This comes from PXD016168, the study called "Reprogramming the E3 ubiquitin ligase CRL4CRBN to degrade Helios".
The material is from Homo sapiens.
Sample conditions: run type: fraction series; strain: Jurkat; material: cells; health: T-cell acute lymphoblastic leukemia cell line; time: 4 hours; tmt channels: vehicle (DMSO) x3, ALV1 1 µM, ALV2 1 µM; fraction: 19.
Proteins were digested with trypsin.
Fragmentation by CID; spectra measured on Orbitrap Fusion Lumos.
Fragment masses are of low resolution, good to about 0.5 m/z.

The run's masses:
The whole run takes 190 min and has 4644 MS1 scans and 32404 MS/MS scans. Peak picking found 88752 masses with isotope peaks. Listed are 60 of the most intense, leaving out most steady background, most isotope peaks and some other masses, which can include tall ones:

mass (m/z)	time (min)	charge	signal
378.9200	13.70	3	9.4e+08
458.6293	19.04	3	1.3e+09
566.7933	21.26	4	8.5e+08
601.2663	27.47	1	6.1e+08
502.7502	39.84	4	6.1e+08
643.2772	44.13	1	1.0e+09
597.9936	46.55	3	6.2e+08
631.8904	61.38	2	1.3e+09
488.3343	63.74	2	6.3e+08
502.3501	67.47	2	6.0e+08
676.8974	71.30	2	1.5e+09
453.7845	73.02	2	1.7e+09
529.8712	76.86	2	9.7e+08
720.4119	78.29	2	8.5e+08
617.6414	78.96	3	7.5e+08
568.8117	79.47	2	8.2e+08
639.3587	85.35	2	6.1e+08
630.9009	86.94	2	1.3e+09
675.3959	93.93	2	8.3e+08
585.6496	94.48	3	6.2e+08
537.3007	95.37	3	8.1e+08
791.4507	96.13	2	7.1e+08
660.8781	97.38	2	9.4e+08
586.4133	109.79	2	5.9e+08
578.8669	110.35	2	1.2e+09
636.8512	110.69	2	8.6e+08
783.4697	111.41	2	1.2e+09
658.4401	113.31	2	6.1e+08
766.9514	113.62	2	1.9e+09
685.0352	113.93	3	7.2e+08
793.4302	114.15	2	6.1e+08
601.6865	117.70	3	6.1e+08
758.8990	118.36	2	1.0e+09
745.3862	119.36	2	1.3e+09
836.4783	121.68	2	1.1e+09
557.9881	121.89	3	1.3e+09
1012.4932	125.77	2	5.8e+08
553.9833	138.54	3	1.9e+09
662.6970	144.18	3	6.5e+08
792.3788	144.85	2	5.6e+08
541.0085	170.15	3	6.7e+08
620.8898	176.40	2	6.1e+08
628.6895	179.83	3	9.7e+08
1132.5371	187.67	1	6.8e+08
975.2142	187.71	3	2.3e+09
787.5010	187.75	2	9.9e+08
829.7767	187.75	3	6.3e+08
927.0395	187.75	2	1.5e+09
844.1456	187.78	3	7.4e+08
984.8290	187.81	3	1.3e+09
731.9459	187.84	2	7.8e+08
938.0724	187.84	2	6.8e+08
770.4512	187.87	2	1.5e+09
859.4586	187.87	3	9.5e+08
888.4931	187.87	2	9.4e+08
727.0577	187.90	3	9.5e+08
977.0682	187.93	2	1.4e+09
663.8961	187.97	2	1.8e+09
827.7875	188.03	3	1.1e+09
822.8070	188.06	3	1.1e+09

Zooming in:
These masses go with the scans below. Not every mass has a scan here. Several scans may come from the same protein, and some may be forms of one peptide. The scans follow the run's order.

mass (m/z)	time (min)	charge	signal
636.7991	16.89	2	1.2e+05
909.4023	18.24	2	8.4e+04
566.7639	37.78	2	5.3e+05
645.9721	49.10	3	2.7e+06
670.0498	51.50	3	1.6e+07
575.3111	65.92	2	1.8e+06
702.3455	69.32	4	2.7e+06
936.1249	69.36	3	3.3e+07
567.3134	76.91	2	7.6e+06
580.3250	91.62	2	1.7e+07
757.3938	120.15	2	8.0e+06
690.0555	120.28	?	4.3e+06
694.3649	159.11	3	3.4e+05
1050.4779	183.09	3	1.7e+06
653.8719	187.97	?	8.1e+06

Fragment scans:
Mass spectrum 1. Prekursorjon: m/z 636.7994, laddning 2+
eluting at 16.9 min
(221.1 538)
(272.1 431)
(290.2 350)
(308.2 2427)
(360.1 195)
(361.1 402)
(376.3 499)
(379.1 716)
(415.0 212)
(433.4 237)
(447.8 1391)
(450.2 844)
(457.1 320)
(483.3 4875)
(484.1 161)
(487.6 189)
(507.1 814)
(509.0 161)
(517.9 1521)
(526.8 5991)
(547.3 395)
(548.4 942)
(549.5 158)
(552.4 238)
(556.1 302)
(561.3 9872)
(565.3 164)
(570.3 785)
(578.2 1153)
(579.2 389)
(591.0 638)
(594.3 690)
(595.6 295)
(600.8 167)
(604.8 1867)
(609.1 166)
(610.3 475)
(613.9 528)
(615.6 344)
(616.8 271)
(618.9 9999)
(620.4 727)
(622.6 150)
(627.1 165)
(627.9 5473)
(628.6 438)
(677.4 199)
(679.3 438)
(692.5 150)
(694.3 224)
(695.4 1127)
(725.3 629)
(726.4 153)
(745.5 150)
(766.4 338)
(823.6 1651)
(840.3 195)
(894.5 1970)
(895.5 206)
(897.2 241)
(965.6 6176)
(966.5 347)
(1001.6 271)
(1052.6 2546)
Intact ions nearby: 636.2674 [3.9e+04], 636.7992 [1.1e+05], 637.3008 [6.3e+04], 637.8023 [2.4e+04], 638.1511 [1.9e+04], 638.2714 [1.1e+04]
Peak labels: 221.1 y2 +SD; 308.2 y3 +S; 379.1 y4 +A; 450.2 y5 +A; 578.2 y6 +Q; 679.3 y7 +T; 594.3 b4; 695.4 b5 +T; 823.6 b6 +Q; 894.5 b7 +A; 965.6 b8 +A; 1052.6 b9 +S; 290.2 y3-H2O; 361.1 y4-H2O; 561.3 y6-NH3; 677.4 b5-H2O; 627.9 parent-H2O(2+); 579.2 y6 13C; 895.5 b7 13C; 966.5 b8 13C
Match: (+229.16)-GGSYTQAASSD
Estimated confidence: 0.99
Other candidates: none found

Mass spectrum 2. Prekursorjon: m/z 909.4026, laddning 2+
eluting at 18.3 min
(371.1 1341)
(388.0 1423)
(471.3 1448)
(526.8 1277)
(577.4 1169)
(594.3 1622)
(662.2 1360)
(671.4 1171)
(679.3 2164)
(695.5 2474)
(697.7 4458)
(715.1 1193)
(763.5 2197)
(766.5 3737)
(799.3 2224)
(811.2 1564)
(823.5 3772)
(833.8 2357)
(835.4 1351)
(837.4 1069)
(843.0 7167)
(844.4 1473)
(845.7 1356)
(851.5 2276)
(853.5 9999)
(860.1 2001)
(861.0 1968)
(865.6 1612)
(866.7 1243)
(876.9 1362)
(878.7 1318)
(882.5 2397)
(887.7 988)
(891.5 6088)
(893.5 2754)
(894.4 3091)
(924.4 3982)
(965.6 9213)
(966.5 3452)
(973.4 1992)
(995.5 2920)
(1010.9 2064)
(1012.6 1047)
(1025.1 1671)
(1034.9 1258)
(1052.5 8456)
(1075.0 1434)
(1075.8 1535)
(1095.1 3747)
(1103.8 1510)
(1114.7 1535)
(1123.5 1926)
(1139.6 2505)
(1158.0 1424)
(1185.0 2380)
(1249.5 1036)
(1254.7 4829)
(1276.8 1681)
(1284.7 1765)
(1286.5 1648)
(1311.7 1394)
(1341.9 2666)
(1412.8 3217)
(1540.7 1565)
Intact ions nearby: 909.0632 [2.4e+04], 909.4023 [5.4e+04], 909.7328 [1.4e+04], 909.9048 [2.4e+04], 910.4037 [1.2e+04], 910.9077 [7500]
Relative to scan 1, this peptide measures about 545.21 Da heavier. The peaks in common include that scan's b4, b5, b6, b7, b8 and b9. Moved by the same mass: scan 1's y2 to 766.5 (y8 here), y3 to 853.5 (y9 here), y4 to 924.4 (y10 here), y5 to 995.5 (y11 here), y6 to 1123.5 (y12 here).
Peak labels: 679.3 y7; 766.5 y8 +S; 853.5 y9 +S; 924.4 y10 +A; 995.5 y11 +A; 1123.5 y12 +Q; 594.3 b4; 695.5 b5 +T; 823.5 b6 +Q; 894.4 b7 +A; 965.6 b8 +A; 1052.5 b9 +S; 1139.6 b10 +S; 1254.7 b11 +D; 1412.8 b13 +SA; 1540.7 b14 +Q; 835.4 y9-H2O; 966.5 b8 13C
Match: (+229.16)-GGSYTQAASSDSAQGSD
Estimated confidence: 0.99
Other candidates: none found

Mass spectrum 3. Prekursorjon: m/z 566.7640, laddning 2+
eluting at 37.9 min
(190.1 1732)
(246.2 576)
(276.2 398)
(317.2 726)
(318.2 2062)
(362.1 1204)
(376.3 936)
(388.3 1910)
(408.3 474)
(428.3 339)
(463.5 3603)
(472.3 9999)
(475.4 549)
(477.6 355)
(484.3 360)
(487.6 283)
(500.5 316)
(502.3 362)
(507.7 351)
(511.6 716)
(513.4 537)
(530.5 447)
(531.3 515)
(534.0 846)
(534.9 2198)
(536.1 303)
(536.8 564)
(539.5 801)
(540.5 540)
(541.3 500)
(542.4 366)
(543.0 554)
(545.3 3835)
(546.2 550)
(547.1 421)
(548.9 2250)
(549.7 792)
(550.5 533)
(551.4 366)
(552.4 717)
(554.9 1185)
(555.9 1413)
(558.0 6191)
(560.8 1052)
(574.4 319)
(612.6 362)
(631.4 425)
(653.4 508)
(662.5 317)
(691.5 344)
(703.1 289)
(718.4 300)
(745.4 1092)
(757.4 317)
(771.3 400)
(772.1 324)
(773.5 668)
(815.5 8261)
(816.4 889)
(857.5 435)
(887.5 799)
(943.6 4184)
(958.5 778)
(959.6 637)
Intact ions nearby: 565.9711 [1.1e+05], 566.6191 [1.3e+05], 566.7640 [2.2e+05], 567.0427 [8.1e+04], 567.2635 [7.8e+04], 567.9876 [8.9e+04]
Peak labels: 246.2 y2 +AR; 317.2 y3 +A; 388.3 y4 +A; 574.4 y5 +W; 631.4 y6 +G; 718.4 y7 +S; 815.5 y8 +P; 408.3 y8(2+); 943.6 y9 +Q; 472.3 y9(2+); 190.1 b1 +(+42.01)-M(+15.99); 318.2 b2 +Q; 502.3 b4 +PS; 745.4 b6 +GW; 887.5 b8 +AA; 958.5 b9 +A; 463.5 y9-H2O(2+); 484.3 b4-H2O; 531.3 a5; 558.0 parent-H2O(2+)
Match: (+42.01)-M(+15.99)QPSGWAAAR
Estimated confidence: 0.99
Other candidates: none found

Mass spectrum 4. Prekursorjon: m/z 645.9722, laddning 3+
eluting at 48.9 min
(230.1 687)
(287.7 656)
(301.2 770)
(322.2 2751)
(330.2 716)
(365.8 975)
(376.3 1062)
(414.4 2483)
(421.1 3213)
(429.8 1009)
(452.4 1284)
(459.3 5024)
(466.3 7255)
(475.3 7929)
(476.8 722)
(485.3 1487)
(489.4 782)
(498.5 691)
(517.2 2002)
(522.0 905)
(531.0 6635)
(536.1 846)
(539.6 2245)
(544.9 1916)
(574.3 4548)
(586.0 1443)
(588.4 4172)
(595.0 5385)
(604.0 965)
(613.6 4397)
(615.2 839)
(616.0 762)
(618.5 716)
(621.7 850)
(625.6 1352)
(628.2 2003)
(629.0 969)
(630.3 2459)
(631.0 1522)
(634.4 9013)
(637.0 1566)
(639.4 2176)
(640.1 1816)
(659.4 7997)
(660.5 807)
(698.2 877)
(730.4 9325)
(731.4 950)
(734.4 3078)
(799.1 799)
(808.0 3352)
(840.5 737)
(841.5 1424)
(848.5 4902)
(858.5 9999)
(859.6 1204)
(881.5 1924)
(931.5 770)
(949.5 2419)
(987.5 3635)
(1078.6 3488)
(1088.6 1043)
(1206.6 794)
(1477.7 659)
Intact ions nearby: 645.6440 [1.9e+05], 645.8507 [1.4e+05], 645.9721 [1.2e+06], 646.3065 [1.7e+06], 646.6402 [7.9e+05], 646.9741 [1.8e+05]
Peak labels: 322.2 y2 +FR; 459.3 y3 +H; 230.1 y3(2+); 588.4 y4 +E; 659.4 y5 +A; 730.4 y6 +A; 365.8 y6(2+); 858.5 y7 +Q; 429.8 y7(2+); 987.5 y8 +E; 1088.6 y9 +T; 544.9 y9(2+); 301.2 b1 +(+229.16)-A; 414.4 b2 +L; 574.3 b3 +C(+57.02); 287.7 b3(2+); 734.4 b4 +C(+57.02); 848.5 b5 +N; 949.5 b6 +T; 475.3 b6(2+); 1078.6 b7 +E; 1206.6 b8 +Q; 604.0 b8(2+); 639.4 b9(2+) +A; 1477.7 b11 +AE; 808.0 b12(2+) +H; 881.5 b13(2+) +F; 840.5 y7-H2O; 841.5 y7-NH3; 485.3 y8-H2O(2+); 536.1 y9-H2O(2+); 931.5 b6-H2O; 531.0 b7-H2O(2+); 595.0 b8-H2O(2+); 630.3 b9-H2O(2+); 799.1 b12-H2O(2+); 660.5 y5 13C; 731.4 y6 13C; 859.6 y7 13C
Match: (+229.16)-ALC(+57.02)C(+57.02)NTEQAAEHFR
Estimated confidence: 0.99
Other candidates: none found

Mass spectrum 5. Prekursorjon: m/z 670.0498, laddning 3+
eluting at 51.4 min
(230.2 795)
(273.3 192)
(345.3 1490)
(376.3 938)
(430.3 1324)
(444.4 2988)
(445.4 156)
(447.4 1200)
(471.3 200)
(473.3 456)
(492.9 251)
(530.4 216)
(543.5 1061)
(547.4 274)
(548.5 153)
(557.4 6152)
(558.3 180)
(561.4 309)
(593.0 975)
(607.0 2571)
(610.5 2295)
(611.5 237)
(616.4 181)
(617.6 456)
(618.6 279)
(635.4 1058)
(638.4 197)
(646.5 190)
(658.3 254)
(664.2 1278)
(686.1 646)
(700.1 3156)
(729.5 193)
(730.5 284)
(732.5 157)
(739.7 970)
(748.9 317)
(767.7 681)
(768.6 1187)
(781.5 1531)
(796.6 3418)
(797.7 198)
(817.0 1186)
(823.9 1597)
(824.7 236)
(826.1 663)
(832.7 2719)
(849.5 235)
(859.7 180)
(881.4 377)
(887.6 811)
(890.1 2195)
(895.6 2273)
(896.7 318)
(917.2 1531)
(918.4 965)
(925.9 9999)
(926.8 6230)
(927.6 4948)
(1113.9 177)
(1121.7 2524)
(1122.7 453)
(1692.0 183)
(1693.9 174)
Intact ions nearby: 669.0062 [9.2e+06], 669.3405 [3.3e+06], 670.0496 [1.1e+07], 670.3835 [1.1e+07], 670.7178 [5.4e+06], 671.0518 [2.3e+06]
Peak labels: 376.3 y1 +K(+229.16); 447.4 y2 +A; 610.5 y3 +Y; 796.6 y5 +GE; 895.6 y6 +V; 1121.7 y8 +PE; 561.4 y8(2+); 768.6 y10(2+) +GK(+229.16); 832.7 y11(2+) +Q; 345.3 b1 +(+229.16)-D; 473.3 b2 +Q; 530.4 b3 +G; 887.6 b4 +K(+229.16); 444.4 b4(2+); 492.9 b5(2+) +P; 557.4 b6(2+) +E; 607.0 b7(2+) +V; 635.4 b8(2+) +G; 700.1 b9(2+) +E; 781.5 b10(2+) +Y; 817.0 b11(2+) +A; 430.3 y2-NH3; 823.9 y11-H2O(2+) or y11-NH3(2+); 664.2 parent-H2O(3+); 611.5 y3 13C; 797.7 y5 13C; 896.7 y6 13C; 1122.7 y8 13C
Match: (+229.16)-DQGK(+229.16)PEVGEYAK(+229.16)
Estimated confidence: 0.99
Other candidates: none found

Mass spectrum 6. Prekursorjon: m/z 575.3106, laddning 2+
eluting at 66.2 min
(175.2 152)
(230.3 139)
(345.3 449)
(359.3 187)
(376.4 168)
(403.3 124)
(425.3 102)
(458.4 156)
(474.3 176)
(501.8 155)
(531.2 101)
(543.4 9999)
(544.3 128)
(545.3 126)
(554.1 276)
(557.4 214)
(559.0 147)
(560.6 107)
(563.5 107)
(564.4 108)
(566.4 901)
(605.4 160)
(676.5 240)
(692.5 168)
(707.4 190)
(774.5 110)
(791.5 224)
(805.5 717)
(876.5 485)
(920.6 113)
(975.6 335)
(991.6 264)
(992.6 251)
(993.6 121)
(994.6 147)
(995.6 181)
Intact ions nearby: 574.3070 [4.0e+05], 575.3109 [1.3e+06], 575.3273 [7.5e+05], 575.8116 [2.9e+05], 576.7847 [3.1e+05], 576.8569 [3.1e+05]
Peak labels: 175.2 y1 +R; 805.5 y7; 345.3 b1 +(+229.16)-D; 676.5 b4 +M(+15.99)LA; 975.6 b7 +ADL; 566.4 parent-H2O(2+)
Match: (+229.16)-DM(+15.99)LAADLR
Estimated confidence: 0.80
Other candidates: (+229.16)-DELM(+15.99)AAVR 0.05

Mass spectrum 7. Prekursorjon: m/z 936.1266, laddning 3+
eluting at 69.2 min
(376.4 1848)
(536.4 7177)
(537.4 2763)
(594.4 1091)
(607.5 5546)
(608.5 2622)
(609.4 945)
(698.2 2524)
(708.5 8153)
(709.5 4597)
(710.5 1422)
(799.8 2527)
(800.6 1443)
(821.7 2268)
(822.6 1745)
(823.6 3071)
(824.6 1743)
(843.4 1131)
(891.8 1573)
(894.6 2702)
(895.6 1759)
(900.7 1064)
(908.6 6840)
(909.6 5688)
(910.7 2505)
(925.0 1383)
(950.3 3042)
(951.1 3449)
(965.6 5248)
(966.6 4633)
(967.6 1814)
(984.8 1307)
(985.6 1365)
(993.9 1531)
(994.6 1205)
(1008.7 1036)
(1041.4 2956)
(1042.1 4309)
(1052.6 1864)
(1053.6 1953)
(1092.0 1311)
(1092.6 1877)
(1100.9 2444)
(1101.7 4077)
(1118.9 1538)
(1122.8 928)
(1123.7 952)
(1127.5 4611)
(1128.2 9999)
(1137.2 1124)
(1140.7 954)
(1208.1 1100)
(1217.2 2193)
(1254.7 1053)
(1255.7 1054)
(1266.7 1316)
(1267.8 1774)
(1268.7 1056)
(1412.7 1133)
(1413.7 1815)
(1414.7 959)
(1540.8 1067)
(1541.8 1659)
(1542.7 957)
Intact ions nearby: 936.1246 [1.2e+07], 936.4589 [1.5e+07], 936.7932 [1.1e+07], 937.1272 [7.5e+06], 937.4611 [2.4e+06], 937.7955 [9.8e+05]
Compared with scan 2, the neutral mass is about 988.57 Da heavier. The peaks in common include that scan's b4, b6, b7, b8, b9, b11, b13 and b14.
Peak labels: 376.4 y1 +K(+229.16); 536.4 y2 +C(+57.02); 607.5 y3 +A; 708.5 y4 +T; 821.7 y5 +L; 908.6 y6 +S; 1122.8 y8 +DV; 1266.7 y10 +GS; 594.4 b4; 823.6 b6 +TQ; 894.6 b7 +A; 965.6 b8 +A; 1052.6 b9 +S; 1254.7 b11 +SD; 1412.7 b13 +SA; 1540.8 b14 +Q; 799.8 b15(2+) +G; 900.7 b17(2+) +SD; 950.3 b18(2+) +V; 993.9 b19(2+) +S; 1100.9 b21(2+) +LT; 984.8 b19-H2O(2+); 1127.5 b22-H2O(2+); 698.2 y11(2+) or b13-H2O(2+); 537.4 y2 13C; 608.5 y3 13C; 709.5 y4 13C; 824.6 b6 13C; 895.6 b7 13C
Match: (+229.16)-GGSYTQAASSDSAQGSDVSLTAC(+57.02)K(+229.16)
Estimated confidence: 0.99
Other candidates: none found

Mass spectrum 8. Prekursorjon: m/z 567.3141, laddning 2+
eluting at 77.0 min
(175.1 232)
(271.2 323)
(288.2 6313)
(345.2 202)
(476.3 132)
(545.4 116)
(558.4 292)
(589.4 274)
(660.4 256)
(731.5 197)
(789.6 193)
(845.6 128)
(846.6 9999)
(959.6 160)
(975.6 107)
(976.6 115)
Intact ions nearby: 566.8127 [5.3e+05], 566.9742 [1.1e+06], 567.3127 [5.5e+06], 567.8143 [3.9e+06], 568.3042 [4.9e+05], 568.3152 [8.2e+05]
Peak labels: 175.1 y1 +R; 288.2 y2 +L; 345.2 b1 +(+229.16)-D; 476.3 b2 +M; 589.4 b3 +L; 660.4 b4 +A; 731.5 b5 +A; 846.6 b6 +D; 959.6 b7 +L; 271.2 y2-NH3; 558.4 parent-H2O(2+)
Match: (+229.16)-DMLAADLR
Estimated confidence: 0.99
Other candidates: none found

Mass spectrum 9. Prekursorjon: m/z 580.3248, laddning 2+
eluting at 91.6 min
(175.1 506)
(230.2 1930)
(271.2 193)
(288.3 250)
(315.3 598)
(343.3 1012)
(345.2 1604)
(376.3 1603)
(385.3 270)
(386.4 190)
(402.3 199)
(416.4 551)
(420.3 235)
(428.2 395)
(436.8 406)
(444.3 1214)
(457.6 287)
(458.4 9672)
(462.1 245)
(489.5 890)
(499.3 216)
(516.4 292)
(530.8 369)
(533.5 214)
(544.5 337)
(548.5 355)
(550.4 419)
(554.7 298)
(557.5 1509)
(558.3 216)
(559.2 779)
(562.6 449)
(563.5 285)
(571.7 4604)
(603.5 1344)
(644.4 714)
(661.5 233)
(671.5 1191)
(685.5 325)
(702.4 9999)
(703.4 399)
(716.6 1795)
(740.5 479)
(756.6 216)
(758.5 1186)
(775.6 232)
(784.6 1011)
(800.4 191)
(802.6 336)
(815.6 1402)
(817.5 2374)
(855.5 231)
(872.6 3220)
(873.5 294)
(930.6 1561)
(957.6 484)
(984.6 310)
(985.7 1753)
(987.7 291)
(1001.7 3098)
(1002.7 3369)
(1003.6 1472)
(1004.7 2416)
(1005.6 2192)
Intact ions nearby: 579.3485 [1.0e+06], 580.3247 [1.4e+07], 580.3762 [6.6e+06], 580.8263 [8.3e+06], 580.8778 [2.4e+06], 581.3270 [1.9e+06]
Peak labels: 175.1 y1 +R; 288.3 y2 +I; 402.3 y3 +N; 516.4 y4 +N; 702.4 y5 +W; 817.5 y6 +D; 343.3 b1 +(+229.16)-I; 458.4 b2 +D; 644.4 b3 +W; 758.5 b4 +N; 872.6 b5 +N; 985.7 b6 +I; 271.2 y2-NH3; 385.3 y3-NH3; 499.3 y4-NH3; 685.5 y5-NH3; 800.4 y6-NH3; 740.5 b4-H2O; 855.5 b5-NH3; 315.3 a1; 957.6 a6; 571.7 parent-H2O(2+); 703.4 y5 13C; 873.5 b5 13C
Match: (+229.16)-IDWNNIR
Estimated confidence: 0.99
Other candidates: none found

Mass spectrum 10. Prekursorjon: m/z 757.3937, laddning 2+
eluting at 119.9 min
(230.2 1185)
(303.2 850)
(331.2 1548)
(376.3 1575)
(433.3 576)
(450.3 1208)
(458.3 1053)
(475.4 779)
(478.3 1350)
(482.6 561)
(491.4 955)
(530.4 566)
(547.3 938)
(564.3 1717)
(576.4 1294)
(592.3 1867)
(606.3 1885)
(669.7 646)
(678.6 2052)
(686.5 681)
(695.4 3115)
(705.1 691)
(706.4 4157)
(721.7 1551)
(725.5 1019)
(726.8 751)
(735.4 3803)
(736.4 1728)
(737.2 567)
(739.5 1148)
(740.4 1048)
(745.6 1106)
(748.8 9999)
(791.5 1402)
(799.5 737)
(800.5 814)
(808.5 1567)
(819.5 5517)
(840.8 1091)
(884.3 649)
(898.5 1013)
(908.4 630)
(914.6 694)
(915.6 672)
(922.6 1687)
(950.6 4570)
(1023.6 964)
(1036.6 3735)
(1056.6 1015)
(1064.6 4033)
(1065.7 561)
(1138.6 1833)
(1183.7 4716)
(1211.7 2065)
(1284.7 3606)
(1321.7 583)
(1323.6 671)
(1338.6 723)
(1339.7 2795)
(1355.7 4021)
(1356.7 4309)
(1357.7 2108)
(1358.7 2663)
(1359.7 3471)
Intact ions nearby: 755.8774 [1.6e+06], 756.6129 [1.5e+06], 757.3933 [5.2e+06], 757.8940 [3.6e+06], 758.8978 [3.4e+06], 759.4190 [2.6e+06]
Peak labels: 450.3 y3 +FQR; 564.3 y4 +N; 695.4 y5 +M; 808.5 y6 +I; 922.6 y7 +N; 1036.6 y8 +N; 1183.7 y9 +F; 331.2 b1 +(+229.16)-T; 478.3 b2 +F; 592.3 b3 +N; 706.4 b4 +N; 819.5 b5 +I; 950.6 b6 +M; 1064.6 b7 +N; 1211.7 b8 +F; 1339.7 b9 +Q; 433.3 y3-NH3; 547.3 y4-NH3; 791.5 y6-NH3; 1321.7 b9-H2O; 303.2 y2 or a1; 748.8 parent-H2O(2+); 1065.7 b7 13C
Match: (+229.16)-TFNNIMNFQR
Estimated confidence: 0.99
Other candidates: none found

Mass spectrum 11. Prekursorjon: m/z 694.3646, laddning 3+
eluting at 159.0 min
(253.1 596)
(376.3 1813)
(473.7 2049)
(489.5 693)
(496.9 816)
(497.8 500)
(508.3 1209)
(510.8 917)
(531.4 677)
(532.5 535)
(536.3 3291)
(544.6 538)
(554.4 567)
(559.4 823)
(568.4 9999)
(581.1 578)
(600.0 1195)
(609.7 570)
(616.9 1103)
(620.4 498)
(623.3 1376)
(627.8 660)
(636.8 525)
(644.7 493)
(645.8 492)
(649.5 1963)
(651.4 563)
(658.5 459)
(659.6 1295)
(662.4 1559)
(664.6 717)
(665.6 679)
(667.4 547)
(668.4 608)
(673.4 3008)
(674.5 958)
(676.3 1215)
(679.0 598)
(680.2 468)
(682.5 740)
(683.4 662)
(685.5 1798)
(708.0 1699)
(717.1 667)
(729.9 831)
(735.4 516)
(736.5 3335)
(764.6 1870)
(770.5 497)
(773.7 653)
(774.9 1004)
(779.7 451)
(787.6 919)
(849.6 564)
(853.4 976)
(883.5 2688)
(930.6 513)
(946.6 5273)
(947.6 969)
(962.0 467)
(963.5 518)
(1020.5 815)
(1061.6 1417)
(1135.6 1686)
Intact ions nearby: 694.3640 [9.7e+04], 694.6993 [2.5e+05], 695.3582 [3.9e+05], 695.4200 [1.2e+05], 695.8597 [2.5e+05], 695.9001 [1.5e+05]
Peak labels: 376.3 y1 +K(+229.16); 536.3 y2 +C(+57.02); 649.5 y3 +L; 736.5 y4 +S; 849.6 y5 +L; 946.6 y6 +P; 473.7 y6(2+); 1061.6 y7 +D; 531.4 y7(2+); 600.0 y8(2+) +H; 729.9 y10(2+) +FL; 787.6 y11(2+) +D; 508.3 b2 +(+229.16)-YN(+0.98); 623.3 b3 +D; 770.5 b4 +F; 883.5 b5 +L; 1020.5 b6 +H; 510.8 b6(2+); 1135.6 b7 +D; 568.4 b7(2+); 616.9 b8(2+) +P; 673.4 b9(2+) +L; 717.1 b10(2+) +S; 773.7 b11(2+) +L; 853.4 b12(2+) +C(+57.02); 559.4 b7-H2O(2+); 708.0 b10-H2O(2+); 764.6 b11-H2O(2+); 947.6 y6 13C
Match: (+229.16)-YN(+0.98)DFLHDPLSLC(+57.02)K(+229.16)
Estimated confidence: 0.98
Other candidates: none found

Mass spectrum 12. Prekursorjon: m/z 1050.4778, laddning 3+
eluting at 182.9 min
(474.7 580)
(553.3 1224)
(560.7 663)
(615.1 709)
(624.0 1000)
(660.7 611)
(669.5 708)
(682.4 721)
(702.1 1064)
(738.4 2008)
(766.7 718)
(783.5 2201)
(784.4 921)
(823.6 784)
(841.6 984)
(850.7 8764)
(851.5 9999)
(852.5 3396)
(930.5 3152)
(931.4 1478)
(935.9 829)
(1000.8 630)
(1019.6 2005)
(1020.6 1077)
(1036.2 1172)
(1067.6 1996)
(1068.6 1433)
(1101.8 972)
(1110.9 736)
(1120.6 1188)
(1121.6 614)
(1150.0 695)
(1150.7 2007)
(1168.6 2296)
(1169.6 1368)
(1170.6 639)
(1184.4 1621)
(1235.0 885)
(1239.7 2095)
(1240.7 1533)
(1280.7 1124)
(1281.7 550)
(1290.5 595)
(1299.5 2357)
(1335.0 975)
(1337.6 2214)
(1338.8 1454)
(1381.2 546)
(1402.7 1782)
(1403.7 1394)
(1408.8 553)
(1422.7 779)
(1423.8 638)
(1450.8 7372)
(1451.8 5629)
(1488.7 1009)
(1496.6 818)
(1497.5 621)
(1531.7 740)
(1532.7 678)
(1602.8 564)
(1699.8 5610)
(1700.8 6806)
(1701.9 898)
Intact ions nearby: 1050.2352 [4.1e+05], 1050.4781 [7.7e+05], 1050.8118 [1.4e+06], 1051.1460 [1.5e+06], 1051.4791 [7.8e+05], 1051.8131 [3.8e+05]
Peak labels: 553.3 y4; 682.4 y5 +E; 783.5 y6 +T; 930.5 y7 +F; 1067.6 y8 +H; 1168.6 y9 +T; 1239.7 y10 +A; 1402.7 y11 +Y; 702.1 y11(2+); 1531.7 y12 +E; 766.7 y12(2+); 1602.8 y13 +A; 1699.8 y14 +P; 850.7 y14(2+); 935.9 y16(2+) +GL; 624.0 y16(3+); 738.4 b4; 851.5 b5 +L; 1019.6 b7 +PA; 1120.6 b8 +T; 1280.7 b9 +C(+57.02); 1337.6 b10 +G; 669.5 b10(2+); 1450.8 b11 +L; 1110.9 b18(2+); 1184.4 b19(2+) +F; 1235.0 b20(2+) +T; 1299.5 b21(2+) +E; 1335.0 b22(2+) +A; 1488.7 b24(2+) +FC(+57.02); 841.6 y14-H2O(2+); 823.6 a5; 1422.7 a11; 1101.8 y19(2+) or b18-H2O(2+); 784.4 y6 13C; 852.5 b5 13C; 931.4 y7 13C; 1020.6 b7 13C; 1068.6 y8 13C; 1121.6 b8 13C; 1169.6 y9 13C; 1240.7 y10 13C; 1281.7 b9 13C; 1338.8 b10 13C; 1403.7 y11 13C; 1451.8 b11 13C; 1532.7 y12 13C; 1700.8 y14 13C
Match: (+229.16)-C(+57.02)STC(+57.02)LPATC(+57.02)GLPAEYATHFTEAFC(+57.02)R
Estimated confidence: 0.99
Other candidates: none found

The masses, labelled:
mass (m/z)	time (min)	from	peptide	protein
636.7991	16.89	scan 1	(+229.16)-GGSYTQAASSD	HLA-A
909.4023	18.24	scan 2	(+229.16)-GGSYTQAASSDSAQGSD	HLA-A
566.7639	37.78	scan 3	(+42.01)-M(+15.99)QPSGWAAAR	PARP16
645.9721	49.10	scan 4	(+229.16)-ALC(+57.02)C(+57.02)NTEQAAEHFR	POGZ
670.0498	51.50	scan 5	(+229.16)-DQGK(+229.16)PEVGEYAK(+229.16)	CIT
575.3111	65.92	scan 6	(+229.16)-DM(+15.99)LAADLR (uncertain)	PARP16, if the peptide is right
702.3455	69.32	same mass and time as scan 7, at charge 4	(+229.16)-GGSYTQAASSDSAQGSDVSLTAC(+57.02)K(+229.16)	HLA-A
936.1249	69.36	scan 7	(+229.16)-GGSYTQAASSDSAQGSDVSLTAC(+57.02)K(+229.16)	HLA-A
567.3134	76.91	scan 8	(+229.16)-DMLAADLR	PARP16
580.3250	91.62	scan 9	(+229.16)-IDWNNIR	CIT
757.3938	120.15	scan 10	(+229.16)-TFNNIMNFQR	CIT
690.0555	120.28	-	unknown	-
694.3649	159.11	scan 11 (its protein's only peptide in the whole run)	(+229.16)-YN(+0.98)DFLHDPLSLC(+57.02)K(+229.16)	PLBD2 (rests on one peptide)
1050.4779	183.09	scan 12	(+229.16)-C(+57.02)STC(+57.02)LPATC(+57.02)GLPAEYATHFTEAFC(+57.02)R	CIT
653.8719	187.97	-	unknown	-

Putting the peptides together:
- Scans 1, 2 and 7: 3 peptides of HLA class I histocompatibility antigen, A alpha chain (HLA-A, P04439). These scans cover residues 341-364 of its 365 residues.
- Scans 3 and 8: 2 peptides of Protein mono-ADP-ribosyltransferase PARP16 (PARP16, Q8N5Y8). These scans cover residues 1-10 and 16-23 of its 322 residues. Scan 6 may belong here too.
- Scans 5, 9, 10 and 12: 4 peptides of Citron Rho-interacting kinase (CIT, O14578). These scans cover residues 311-320, 363-369, 615-626 and 1403-1427 of its 2027 residues.